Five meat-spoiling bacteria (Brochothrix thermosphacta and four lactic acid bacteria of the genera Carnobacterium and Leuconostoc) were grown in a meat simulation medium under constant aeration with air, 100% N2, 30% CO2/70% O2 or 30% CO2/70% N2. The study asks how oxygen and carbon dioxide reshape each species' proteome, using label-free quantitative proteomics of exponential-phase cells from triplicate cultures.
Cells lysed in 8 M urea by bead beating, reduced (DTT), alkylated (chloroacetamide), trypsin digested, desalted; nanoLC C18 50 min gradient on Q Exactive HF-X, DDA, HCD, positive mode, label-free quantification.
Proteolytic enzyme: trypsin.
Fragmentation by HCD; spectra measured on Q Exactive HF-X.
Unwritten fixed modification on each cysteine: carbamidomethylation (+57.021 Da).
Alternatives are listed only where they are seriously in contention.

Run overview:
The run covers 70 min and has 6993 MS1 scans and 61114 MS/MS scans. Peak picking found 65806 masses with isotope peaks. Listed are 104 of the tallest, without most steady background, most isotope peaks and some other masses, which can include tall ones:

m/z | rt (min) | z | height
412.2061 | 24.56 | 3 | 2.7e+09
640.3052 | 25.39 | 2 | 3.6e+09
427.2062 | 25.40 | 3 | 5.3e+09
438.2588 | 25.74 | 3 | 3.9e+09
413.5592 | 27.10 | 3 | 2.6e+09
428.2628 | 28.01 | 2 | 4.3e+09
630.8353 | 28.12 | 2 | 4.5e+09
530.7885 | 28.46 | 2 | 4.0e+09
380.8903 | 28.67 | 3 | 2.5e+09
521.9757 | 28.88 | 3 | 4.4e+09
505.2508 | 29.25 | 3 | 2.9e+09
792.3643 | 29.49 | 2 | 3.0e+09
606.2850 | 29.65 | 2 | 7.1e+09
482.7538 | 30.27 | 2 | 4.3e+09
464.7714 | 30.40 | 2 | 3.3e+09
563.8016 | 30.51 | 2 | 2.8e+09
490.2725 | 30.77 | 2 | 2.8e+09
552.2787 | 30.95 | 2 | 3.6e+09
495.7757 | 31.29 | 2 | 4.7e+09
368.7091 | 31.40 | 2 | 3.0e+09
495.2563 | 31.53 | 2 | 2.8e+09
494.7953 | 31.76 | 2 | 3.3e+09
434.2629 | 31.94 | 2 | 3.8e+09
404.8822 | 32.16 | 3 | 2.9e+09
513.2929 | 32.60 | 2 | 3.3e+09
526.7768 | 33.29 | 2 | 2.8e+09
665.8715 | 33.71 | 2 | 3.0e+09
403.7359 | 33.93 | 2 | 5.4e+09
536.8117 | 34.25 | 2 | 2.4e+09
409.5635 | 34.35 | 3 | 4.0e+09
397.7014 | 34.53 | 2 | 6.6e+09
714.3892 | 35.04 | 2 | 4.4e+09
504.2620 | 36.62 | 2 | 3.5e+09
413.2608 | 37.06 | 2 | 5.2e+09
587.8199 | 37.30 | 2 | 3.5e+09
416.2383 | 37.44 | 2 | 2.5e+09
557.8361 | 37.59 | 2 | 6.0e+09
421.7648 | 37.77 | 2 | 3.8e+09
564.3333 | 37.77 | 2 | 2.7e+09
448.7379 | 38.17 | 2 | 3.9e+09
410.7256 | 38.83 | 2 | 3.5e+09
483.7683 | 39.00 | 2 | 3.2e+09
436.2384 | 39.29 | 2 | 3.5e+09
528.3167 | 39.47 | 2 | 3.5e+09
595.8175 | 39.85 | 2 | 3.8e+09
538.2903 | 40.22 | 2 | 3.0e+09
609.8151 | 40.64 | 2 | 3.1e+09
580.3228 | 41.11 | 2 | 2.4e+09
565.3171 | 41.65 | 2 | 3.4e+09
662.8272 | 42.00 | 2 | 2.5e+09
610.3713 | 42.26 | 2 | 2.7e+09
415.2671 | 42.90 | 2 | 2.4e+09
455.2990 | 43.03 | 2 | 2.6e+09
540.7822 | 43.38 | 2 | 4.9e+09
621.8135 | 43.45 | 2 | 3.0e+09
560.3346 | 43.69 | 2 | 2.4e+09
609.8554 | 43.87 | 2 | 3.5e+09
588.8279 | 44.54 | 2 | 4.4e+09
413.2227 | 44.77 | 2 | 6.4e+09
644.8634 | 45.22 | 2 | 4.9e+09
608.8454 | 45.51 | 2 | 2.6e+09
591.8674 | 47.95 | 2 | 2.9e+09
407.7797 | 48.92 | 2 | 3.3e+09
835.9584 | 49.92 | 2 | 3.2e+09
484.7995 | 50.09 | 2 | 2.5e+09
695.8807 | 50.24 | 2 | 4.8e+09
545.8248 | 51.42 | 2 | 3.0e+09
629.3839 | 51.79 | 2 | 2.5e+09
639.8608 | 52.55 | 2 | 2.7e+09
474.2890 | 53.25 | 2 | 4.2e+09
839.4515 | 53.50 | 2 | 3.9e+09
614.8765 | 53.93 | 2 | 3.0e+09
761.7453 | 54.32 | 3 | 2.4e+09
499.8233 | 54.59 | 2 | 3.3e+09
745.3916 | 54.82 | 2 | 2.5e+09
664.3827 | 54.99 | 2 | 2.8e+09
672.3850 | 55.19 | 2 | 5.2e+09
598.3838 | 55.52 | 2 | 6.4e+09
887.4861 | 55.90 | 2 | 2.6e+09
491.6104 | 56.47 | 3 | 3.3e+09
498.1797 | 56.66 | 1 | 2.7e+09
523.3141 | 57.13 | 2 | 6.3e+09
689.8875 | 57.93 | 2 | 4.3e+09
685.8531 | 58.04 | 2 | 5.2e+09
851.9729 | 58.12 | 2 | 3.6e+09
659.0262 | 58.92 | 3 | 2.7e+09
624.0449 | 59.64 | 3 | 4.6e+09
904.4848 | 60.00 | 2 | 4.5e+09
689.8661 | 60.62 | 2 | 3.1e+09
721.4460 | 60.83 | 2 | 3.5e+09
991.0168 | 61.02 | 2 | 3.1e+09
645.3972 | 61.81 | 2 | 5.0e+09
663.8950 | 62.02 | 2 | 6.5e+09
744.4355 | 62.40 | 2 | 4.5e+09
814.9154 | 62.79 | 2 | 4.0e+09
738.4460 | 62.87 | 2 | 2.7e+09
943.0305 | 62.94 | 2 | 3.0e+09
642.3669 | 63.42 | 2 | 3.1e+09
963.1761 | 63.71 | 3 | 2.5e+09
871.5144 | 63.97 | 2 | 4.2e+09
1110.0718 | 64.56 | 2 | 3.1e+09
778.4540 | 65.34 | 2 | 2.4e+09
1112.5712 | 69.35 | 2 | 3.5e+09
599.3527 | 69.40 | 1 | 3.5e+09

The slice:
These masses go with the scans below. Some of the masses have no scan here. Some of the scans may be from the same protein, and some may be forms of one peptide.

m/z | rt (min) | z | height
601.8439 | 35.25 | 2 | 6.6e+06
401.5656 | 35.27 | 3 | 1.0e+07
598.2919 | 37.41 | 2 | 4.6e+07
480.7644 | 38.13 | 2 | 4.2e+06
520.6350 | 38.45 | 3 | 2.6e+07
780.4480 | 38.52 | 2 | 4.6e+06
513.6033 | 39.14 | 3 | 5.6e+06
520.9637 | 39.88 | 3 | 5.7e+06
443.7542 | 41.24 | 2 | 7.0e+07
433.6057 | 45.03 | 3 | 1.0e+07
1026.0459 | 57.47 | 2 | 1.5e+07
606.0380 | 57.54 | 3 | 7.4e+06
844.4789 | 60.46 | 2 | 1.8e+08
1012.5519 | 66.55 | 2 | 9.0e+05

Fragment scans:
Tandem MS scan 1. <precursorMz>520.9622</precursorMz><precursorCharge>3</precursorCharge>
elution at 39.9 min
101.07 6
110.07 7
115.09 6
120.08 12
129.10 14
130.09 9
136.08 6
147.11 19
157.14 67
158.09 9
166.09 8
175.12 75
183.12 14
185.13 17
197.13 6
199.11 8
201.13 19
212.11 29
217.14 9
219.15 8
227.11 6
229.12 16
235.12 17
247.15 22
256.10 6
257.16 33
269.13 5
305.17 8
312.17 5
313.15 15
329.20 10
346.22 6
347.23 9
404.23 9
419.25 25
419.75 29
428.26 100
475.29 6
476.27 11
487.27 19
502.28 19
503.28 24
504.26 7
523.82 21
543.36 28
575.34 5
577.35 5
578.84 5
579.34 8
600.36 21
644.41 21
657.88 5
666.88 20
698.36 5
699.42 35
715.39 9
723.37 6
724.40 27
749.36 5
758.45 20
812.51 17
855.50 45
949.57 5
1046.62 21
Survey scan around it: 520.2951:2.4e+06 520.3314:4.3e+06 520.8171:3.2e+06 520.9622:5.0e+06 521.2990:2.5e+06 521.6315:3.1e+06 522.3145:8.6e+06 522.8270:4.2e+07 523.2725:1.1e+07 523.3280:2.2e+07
Proposed sequence: LN(deam)GTQPHIVIGTPGR, 0.99
Peak labels: {"175.12": "y1", "329.20": "y3", "487.27": "y5", "600.36": "y6", "699.42": "y7", "812.51": "y8", "949.57": "y9", "475.29": "y9²⁺", "1046.62": "y10", "523.82": "y10²⁺", "666.88": "y13²⁺", "724.40": "y14²⁺", "229.12": "b2", "749.36": "b7", "158.09": "y1-NH3", "312.17": "y3-NH3", "578.84": "y11-H2O²⁺", "579.34": "y11-NH3²⁺", "657.88": "y13-H2O²⁺", "715.39": "y14-H2O²⁺", "201.13": "a2", "313.15": "GTPG internal", "476.27": "QPHI internal", "101.07": "imm Q", "110.07": "imm H"}

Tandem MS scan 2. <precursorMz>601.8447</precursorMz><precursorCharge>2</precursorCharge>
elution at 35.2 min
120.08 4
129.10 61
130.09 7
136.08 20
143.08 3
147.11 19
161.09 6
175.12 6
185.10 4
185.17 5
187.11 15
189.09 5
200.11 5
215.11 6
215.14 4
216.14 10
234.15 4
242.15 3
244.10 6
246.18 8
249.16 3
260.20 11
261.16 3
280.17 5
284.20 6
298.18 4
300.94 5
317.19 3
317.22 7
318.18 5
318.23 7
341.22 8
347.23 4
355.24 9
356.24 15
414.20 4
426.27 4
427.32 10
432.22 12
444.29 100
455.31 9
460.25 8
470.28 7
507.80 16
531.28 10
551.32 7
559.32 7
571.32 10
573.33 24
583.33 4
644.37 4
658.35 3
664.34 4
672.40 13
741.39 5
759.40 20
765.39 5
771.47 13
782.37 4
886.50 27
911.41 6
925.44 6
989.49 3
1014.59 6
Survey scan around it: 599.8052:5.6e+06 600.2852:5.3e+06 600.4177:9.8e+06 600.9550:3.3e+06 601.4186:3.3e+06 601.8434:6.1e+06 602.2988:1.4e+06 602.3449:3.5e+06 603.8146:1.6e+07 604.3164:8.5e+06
Proposed sequence: TSKDVLDPSLK, 0.99
Peak labels: {"147.11": "y1", "260.20": "y2", "347.23": "y3", "444.29": "y4", "559.32": "y5", "672.40": "y6", "771.47": "y7", "886.50": "y8", "1014.59": "y9", "507.80": "y9²⁺", "551.32": "y10²⁺", "189.09": "b2", "317.19": "b3", "432.22": "b4", "531.28": "b5", "644.37": "b6", "759.40": "b7", "129.10": "y1-H2O", "130.09": "y1-NH3", "414.20": "b4-H2O", "741.39": "b7-H2O", "161.09": "a2", "185.10": "PS internal", "187.11": "DV-CO internal", "215.11": "DV internal", "216.14": "SK internal", "280.17": "PSL-H2O internal", "298.18": "PSL internal"}

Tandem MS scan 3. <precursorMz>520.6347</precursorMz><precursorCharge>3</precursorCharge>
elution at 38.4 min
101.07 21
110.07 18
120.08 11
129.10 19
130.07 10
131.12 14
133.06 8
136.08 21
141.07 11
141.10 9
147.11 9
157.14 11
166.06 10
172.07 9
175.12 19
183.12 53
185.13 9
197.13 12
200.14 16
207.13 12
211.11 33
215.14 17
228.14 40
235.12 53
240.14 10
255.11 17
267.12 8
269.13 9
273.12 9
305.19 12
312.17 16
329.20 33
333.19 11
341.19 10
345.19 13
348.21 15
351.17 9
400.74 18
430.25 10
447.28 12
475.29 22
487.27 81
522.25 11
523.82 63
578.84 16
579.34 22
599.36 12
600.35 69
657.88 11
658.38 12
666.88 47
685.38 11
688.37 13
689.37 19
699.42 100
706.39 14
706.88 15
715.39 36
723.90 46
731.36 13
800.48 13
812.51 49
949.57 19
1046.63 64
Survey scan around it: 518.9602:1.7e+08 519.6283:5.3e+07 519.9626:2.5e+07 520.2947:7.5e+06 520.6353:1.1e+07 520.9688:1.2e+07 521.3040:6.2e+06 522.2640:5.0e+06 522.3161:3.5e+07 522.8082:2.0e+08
Compared with scan 1, the neutral mass is about 0.98 Da lighter. Recurring here: that scan's y6, y7, y8, y9, y9²⁺, y10, y10²⁺ and y13²⁺. Moved by the same mass, divided by the ion's charge: scan 1's b2 to 228.14, y14²⁺ to 723.90.
Proposed sequence: LNGTQPHIVIGTPGR, 0.99
Peak labels: {"175.12": "y1", "329.20": "y3", "430.25": "y4", "487.27": "y5", "600.35": "y6", "699.42": "y7", "812.51": "y8", "949.57": "y9", "475.29": "y9²⁺", "1046.63": "y10", "523.82": "y10²⁺", "666.88": "y13²⁺", "723.90": "y14²⁺", "228.14": "b2", "312.17": "y3-NH3", "578.84": "y11-H2O²⁺", "579.34": "y11-NH3²⁺", "657.88": "y13-H2O²⁺", "715.39": "y14-NH3²⁺", "211.11": "b2-NH3", "731.36": "b7-NH3", "200.14": "a2", "172.07": "NG internal", "207.13": "PH-CO internal", "235.12": "PH internal", "255.11": "NGT-H2O internal", "273.12": "NGT internal", "348.21": "PHI internal", "447.28": "PHIV internal", "101.07": "imm Q", "110.07": "imm H", "658.38": "y13-H2O²⁺ 13C"}

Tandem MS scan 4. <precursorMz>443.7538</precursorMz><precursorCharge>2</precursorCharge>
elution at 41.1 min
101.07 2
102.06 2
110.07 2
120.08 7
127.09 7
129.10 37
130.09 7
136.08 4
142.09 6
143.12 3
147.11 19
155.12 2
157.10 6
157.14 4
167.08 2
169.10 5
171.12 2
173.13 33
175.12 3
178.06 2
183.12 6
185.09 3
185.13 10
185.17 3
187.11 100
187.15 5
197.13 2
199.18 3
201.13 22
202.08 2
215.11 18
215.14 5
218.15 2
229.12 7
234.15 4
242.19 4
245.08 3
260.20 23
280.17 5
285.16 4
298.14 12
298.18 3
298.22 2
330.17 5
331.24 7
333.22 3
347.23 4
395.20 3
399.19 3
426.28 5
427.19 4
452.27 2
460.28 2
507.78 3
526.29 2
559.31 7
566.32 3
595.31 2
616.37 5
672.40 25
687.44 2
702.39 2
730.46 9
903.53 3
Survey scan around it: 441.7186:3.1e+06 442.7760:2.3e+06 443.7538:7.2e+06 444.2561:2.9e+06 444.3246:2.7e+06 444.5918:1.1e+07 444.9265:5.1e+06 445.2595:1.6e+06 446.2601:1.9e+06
Relative to scan 2, the neutral mass is about 316.18 Da lighter. Shared peaks include that scan's y1, y2, y3, y5 and y6. Moved by the same mass: that scan's b5 to 215.11 (b2 here).
Proposed sequence: DVLDPSLK, 0.80 or anything else, 0.20
Peak labels: {"147.11": "y1", "260.20": "y2", "347.23": "y3", "559.31": "y5", "672.40": "y6", "215.11": "b2", "129.10": "y1-H2O", "130.09": "y1-NH3", "242.19": "y2-H2O", "426.28": "y4-H2O", "187.11": "a2", "157.10": "PS-CO internal", "167.08": "PS-H2O internal", "173.13": "SL-CO internal", "183.12": "SL-H2O internal", "185.09": "PS internal", "201.13": "SL internal", "229.12": "LD internal", "280.17": "PSL-H2O internal", "298.18": "PSL internal"}

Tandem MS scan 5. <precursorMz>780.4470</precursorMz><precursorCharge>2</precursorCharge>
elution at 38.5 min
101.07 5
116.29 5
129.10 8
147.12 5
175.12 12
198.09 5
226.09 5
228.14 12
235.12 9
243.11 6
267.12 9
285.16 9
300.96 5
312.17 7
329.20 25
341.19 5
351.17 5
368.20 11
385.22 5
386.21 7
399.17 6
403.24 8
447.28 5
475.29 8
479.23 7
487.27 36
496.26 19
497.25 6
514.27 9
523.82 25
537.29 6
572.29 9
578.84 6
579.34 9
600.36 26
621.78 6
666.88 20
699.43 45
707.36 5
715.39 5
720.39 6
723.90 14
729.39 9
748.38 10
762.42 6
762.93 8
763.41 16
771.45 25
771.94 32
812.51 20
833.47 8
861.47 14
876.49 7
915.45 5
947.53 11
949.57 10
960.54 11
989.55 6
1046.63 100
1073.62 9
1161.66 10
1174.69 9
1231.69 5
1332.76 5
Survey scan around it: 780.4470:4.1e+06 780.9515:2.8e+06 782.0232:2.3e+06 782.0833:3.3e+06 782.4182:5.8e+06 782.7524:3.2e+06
Same neutral mass as scan 3, in a different charge state and at about the same time. Shared peaks include that scan's y7, y8, y9, y9²⁺, y10, y10²⁺, y13²⁺ and y14²⁺.
Proposed sequence: LNGTQPHIVIGTPGR, 0.99
Peak labels: {"175.12": "y1", "329.20": "y3", "487.27": "y5", "600.36": "y6", "699.43": "y7", "812.51": "y8", "949.57": "y9", "475.29": "y9²⁺", "1046.63": "y10", "523.82": "y10²⁺", "1174.69": "y11", "1332.76": "y13", "666.88": "y13²⁺", "723.90": "y14²⁺", "228.14": "b2", "285.16": "b3", "386.21": "b4", "514.27": "b5", "748.38": "b7", "861.47": "b8", "960.54": "b9", "1073.62": "b10", "1231.69": "b12", "312.17": "y3-NH3", "578.84": "y11-H2O²⁺", "579.34": "y11-NH3²⁺", "715.39": "y14-NH3²⁺", "368.20": "b4-H2O", "496.26": "b5-H2O", "497.25": "b5-NH3", "720.39": "a7", "833.47": "a8", "771.45": "p-H2O²⁺", "771.94": "p-NH3²⁺", "235.12": "PH internal", "447.28": "PHIV internal", "101.07": "imm Q"}

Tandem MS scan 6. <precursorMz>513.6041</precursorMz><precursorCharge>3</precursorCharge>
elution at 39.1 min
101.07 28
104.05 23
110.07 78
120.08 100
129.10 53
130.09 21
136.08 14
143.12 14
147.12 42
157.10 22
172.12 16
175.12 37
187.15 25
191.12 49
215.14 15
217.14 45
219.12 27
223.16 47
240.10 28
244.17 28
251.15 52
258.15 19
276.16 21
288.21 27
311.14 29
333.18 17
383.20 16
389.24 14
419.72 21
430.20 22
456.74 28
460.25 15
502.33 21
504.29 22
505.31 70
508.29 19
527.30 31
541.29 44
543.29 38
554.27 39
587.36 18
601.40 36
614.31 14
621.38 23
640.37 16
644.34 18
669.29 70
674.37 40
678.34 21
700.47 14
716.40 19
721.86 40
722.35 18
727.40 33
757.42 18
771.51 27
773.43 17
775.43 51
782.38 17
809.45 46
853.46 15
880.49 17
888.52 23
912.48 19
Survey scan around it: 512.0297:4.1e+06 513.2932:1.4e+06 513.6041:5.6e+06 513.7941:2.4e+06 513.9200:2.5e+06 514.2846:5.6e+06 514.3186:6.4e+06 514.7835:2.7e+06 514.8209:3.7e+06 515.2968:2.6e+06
Proposed sequence: TIKN(deam)GEIIDTYDR, 0.95
Peak labels: {"175.12": "y1", "554.27": "y4", "669.29": "y5", "782.38": "y6", "215.14": "b2", "258.15": "b5²⁺", "644.34": "b6", "757.42": "b7", "187.15": "a2", "136.08": "imm Y"}

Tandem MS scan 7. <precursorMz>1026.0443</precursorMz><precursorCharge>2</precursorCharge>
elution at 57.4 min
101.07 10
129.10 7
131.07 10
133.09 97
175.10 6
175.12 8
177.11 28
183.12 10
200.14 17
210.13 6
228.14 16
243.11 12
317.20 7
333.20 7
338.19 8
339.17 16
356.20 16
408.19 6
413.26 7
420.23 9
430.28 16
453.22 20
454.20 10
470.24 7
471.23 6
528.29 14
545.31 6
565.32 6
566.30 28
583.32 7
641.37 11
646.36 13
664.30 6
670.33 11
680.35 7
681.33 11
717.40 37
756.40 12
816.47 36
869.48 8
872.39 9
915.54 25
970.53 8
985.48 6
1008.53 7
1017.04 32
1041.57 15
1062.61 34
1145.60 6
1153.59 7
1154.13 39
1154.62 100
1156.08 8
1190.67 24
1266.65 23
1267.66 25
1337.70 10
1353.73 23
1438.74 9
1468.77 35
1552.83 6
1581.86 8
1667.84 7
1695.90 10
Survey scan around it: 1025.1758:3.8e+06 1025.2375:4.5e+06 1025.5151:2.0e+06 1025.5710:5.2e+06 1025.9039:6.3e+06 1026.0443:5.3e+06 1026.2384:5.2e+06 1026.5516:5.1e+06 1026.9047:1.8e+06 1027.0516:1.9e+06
Proposed sequence: QVQNLDYQFVVATDLAAR, 0.99
Peak labels: {"175.12": "y1", "317.20": "y3", "430.28": "y4", "545.31": "y5", "646.36": "y6", "717.40": "y7", "816.47": "y8", "915.54": "y9", "1062.61": "y10", "1190.67": "y11", "1353.73": "y12", "1468.77": "y13", "1581.86": "y14", "1695.90": "y15", "228.14": "b2", "356.20": "b3", "470.24": "b4", "583.32": "b5", "413.26": "y4-NH3", "528.29": "y5-NH3", "210.13": "b2-H2O", "338.19": "b3-H2O", "339.17": "b3-NH3", "453.22": "b4-NH3", "565.32": "b5-H2O", "566.30": "b5-NH3", "680.35": "b6-H2O", "681.33": "b6-NH3", "101.07": "a1", "200.14": "a2", "1017.04": "p-H2O²⁺", "243.11": "QN internal", "471.23": "QNLD internal"}

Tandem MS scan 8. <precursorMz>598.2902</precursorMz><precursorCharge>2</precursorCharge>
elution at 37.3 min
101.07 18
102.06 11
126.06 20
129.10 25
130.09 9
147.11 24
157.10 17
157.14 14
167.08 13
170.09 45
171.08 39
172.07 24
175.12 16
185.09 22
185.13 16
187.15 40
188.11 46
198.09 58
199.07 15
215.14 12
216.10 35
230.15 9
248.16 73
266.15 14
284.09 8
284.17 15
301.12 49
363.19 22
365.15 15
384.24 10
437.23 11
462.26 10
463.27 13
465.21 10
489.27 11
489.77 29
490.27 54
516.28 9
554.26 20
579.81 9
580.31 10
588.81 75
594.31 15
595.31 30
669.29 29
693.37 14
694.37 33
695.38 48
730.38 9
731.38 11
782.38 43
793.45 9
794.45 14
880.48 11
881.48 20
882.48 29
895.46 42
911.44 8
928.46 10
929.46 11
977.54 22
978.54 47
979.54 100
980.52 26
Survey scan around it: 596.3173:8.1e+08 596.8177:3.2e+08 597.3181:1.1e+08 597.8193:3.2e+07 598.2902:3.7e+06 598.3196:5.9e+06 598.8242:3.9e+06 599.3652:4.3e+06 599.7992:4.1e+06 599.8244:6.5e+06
Against scan 6, this peptide measures about 343.22 Da lighter. Recurring here: that scan's y1, y4, y5 and y6. Shifted by that mass: scan 6's b6 to 301.12 (b3 here).
Proposed sequence: NGEIIDTYDR, 0.90
Peak labels: {"175.12": "y1", "554.26": "y4", "669.29": "y5", "782.38": "y6", "895.46": "y7", "172.07": "b2", "301.12": "b3", "284.09": "b3-NH3", "102.06": "imm E"}

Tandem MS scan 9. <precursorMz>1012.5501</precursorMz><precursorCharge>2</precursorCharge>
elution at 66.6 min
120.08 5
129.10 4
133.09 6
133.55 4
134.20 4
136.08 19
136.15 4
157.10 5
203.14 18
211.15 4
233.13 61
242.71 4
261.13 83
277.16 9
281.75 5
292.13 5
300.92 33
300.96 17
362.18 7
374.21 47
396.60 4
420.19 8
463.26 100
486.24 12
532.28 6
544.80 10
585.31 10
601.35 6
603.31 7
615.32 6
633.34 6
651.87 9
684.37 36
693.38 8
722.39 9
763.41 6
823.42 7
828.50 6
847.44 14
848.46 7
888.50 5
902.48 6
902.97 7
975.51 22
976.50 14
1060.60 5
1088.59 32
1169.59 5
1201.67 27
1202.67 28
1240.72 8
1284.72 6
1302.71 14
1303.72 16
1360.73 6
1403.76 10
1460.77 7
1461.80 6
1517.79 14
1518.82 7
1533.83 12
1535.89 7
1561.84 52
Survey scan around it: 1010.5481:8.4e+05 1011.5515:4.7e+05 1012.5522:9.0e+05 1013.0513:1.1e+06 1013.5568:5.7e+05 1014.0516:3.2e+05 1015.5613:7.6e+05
Proposed sequence: DRVDVVYQLLTTGTPYLA, 0.99
Peak labels: {"203.14": "y2", "463.26": "y4", "823.42": "y8", "486.24": "b4", "585.31": "b5", "684.37": "b6", "847.44": "b7", "975.51": "b8", "1088.59": "b9", "544.80": "b9²⁺", "1201.67": "b10", "601.35": "b10²⁺", "1302.71": "b11", "651.87": "b11²⁺", "1403.76": "b12", "1460.77": "b13", "1561.84": "b14", "603.31": "y6-H2O", "1284.72": "b11-H2O", "693.38": "b12-H2O²⁺", "722.39": "b13-NH3²⁺", "902.48": "b16-H2O²⁺", "902.97": "b16-NH3²⁺", "1533.83": "a14", "233.13": "PY-CO internal", "261.13": "PY internal", "277.16": "YL internal", "292.13": "YQ internal", "362.18": "TPY internal", "374.21": "PYL internal", "136.08": "imm Y", "1202.67": "b10 13C", "1303.72": "b11 13C"}

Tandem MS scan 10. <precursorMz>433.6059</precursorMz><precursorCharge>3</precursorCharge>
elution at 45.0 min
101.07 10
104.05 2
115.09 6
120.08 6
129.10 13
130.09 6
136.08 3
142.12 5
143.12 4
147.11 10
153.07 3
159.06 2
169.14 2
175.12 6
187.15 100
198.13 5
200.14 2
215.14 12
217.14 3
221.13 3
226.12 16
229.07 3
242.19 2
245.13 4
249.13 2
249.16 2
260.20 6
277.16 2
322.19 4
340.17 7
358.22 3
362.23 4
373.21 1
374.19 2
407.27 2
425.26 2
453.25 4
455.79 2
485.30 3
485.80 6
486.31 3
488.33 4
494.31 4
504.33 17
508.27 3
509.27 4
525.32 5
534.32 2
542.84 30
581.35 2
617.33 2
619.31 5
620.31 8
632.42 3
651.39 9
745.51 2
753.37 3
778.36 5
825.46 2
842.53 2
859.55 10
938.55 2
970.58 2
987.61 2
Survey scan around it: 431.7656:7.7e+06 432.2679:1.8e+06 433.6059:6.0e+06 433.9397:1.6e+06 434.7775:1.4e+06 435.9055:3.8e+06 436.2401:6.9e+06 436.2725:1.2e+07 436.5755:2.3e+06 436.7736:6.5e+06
Proposed sequence: TIPQNLKPFLK, 0.99
Peak labels: {"147.11": "y1", "260.20": "y2", "407.27": "y3", "504.33": "y4", "632.42": "y5", "745.51": "y6", "859.55": "y7", "987.61": "y8", "494.31": "y8²⁺", "542.84": "y9²⁺", "362.23": "y9³⁺", "215.14": "b2", "129.10": "y1-H2O", "130.09": "y1-NH3", "242.19": "y2-H2O", "842.53": "y7-NH3", "970.58": "y8-NH3", "485.80": "y8-NH3²⁺", "534.32": "y9-NH3²⁺", "187.15": "a2", "198.13": "PQ-CO internal", "217.14": "PF-CO internal", "226.12": "PQ internal", "245.13": "PF internal", "340.17": "PQN internal", "358.22": "PFL internal", "453.25": "IPQN internal", "581.35": "PQNLK internal", "101.07": "imm Q", "120.08": "imm F"}

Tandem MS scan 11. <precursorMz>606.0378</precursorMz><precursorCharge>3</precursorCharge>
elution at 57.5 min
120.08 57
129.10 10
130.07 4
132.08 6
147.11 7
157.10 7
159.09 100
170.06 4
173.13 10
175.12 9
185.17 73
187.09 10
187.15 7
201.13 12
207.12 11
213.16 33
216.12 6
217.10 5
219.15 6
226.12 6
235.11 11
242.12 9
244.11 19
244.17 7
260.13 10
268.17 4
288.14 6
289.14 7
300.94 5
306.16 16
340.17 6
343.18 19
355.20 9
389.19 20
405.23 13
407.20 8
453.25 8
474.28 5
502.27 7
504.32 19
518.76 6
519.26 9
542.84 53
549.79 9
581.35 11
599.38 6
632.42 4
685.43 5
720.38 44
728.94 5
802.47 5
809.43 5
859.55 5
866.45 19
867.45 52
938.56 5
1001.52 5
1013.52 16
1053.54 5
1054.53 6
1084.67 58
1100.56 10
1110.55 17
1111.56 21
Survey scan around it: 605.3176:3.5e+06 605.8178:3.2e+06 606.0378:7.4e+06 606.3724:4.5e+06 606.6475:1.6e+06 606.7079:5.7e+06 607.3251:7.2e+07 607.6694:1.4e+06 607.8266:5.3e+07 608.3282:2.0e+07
Relative to scan 10, this peptide measures about 517.30 Da heavier. Recurring here: scan 10's y1, y4, y5, y7 and y9²⁺.
Proposed sequence: LVFSATIPQNLKPFLK, 0.99
Peak labels: {"147.11": "y1", "504.32": "y4", "632.42": "y5", "859.55": "y7", "1084.67": "y9", "542.84": "y9²⁺", "599.38": "y10²⁺", "685.43": "y12²⁺", "728.94": "y13²⁺", "802.47": "y14²⁺", "213.16": "b2", "129.10": "y1-H2O", "185.17": "a2", "242.12": "SAT-H2O internal", "260.13": "SAT internal", "340.17": "PQN internal", "407.20": "FSAT internal", "453.25": "IPQN internal", "581.35": "PQNLK internal", "120.08": "imm F"}

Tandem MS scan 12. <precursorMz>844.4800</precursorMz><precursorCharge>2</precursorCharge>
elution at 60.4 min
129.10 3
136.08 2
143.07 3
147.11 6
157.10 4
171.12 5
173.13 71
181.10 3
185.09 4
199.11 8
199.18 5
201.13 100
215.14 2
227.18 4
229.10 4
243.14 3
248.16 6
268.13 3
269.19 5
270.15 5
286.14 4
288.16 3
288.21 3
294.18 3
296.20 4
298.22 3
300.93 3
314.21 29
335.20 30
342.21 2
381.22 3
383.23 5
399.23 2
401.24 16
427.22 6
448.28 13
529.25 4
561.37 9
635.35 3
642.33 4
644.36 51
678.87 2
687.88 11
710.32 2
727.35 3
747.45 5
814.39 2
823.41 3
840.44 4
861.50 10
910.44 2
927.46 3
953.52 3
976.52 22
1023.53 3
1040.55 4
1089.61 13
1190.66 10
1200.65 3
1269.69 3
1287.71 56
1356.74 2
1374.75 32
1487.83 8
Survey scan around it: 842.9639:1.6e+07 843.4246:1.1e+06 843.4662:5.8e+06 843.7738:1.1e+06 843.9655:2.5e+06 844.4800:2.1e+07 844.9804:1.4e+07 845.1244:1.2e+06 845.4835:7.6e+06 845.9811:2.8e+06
Proposed sequence: SIISPTIDNWLISTK, 0.99
Peak labels: {"147.11": "y1", "248.16": "y2", "335.20": "y3", "448.28": "y4", "561.37": "y5", "747.45": "y6", "861.50": "y7", "976.52": "y8", "1089.61": "y9", "1190.66": "y10", "1287.71": "y11", "644.36": "y11²⁺", "1374.75": "y12", "687.88": "y12²⁺", "1487.83": "y13", "201.13": "b2", "314.21": "b3", "401.24": "b4", "129.10": "y1-H2O", "1269.69": "y11-H2O", "635.35": "y11-H2O²⁺", "1356.74": "y12-H2O", "678.87": "y12-H2O²⁺", "296.20": "b3-H2O", "383.23": "b4-H2O", "173.13": "a2", "157.10": "SP-CO internal", "171.12": "PT-CO internal", "181.10": "PT-H2O internal", "185.09": "SP internal", "199.11": "PT internal", "199.18": "II-CO internal", "215.14": "TI internal", "227.18": "II internal", "268.13": "SPT-H2O internal", "286.14": "SPT internal", "399.23": "ISPT internal", "427.22": "PTID internal", "529.25": "IDNW internal", "727.35": "PTIDNW internal"}

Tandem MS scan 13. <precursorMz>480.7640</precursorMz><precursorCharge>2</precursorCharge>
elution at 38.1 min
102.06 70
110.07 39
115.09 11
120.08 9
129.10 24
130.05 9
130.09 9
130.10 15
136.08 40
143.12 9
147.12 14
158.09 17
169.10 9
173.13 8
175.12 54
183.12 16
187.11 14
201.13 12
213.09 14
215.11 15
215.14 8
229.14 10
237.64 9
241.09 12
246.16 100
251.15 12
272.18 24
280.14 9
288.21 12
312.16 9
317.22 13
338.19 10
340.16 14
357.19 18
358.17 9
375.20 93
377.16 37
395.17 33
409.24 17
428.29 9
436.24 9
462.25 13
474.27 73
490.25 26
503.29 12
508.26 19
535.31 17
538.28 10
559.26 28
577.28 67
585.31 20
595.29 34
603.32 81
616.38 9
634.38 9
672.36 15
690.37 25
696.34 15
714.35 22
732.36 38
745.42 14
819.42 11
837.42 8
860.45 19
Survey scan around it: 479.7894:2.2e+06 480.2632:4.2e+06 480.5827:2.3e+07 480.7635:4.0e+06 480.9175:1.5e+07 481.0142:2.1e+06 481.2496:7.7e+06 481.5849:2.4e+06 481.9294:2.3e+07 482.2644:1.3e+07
Proposed sequence: VDELADGLK at M+1, 0.85 or anything else, 0.15
Peak labels: {"147.12": "y1", "317.22": "y3", "503.29": "y5", "616.38": "y6", "745.42": "y7", "860.45": "y8", "215.11": "b2", "129.10": "y1-H2O", "130.09": "y1-NH3", "187.11": "a2", "102.06": "imm E"}

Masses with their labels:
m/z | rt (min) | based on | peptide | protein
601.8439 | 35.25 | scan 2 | TSKDVLDPSLK | cshB
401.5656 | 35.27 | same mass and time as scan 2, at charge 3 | TSKDVLDPSLK | cshB
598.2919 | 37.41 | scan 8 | NGEIIDTYDR | cshB
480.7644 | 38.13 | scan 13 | VDELADGLK at M+1 | cshB
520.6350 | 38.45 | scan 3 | LNGTQPHIVIGTPGR | cshB
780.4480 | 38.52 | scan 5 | LNGTQPHIVIGTPGR | cshB
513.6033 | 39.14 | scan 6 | TIKN(deam)GEIIDTYDR | cshB
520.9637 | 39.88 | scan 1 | LN(deam)GTQPHIVIGTPGR | cshB
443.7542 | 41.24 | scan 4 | DVLDPSLK (uncertain) | cshB, if the peptide is right
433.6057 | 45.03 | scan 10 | TIPQNLKPFLK | cshB
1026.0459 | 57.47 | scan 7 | QVQNLDYQFVVATDLAAR | cshB
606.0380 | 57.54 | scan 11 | LVFSATIPQNLKPFLK | cshB
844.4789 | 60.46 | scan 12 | SIISPTIDNWLISTK | cshB
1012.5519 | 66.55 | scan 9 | DRVDVVYQLLTTGTPYLA | cshB

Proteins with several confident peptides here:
- Scans 1, 2, 3, 5, 6, 7, 8, 9, 10, 11, 12 and 13: 10 peptides of DEAD-box ATP-dependent RNA helicase CshB (cshB, A0A2R8A1F1). These scans cover residues 120-134, 183-198, 213-227, 230-247, 257-265, 289-306, 370-382 and 391-401 of its 449 residues. Scan 4 may belong here too.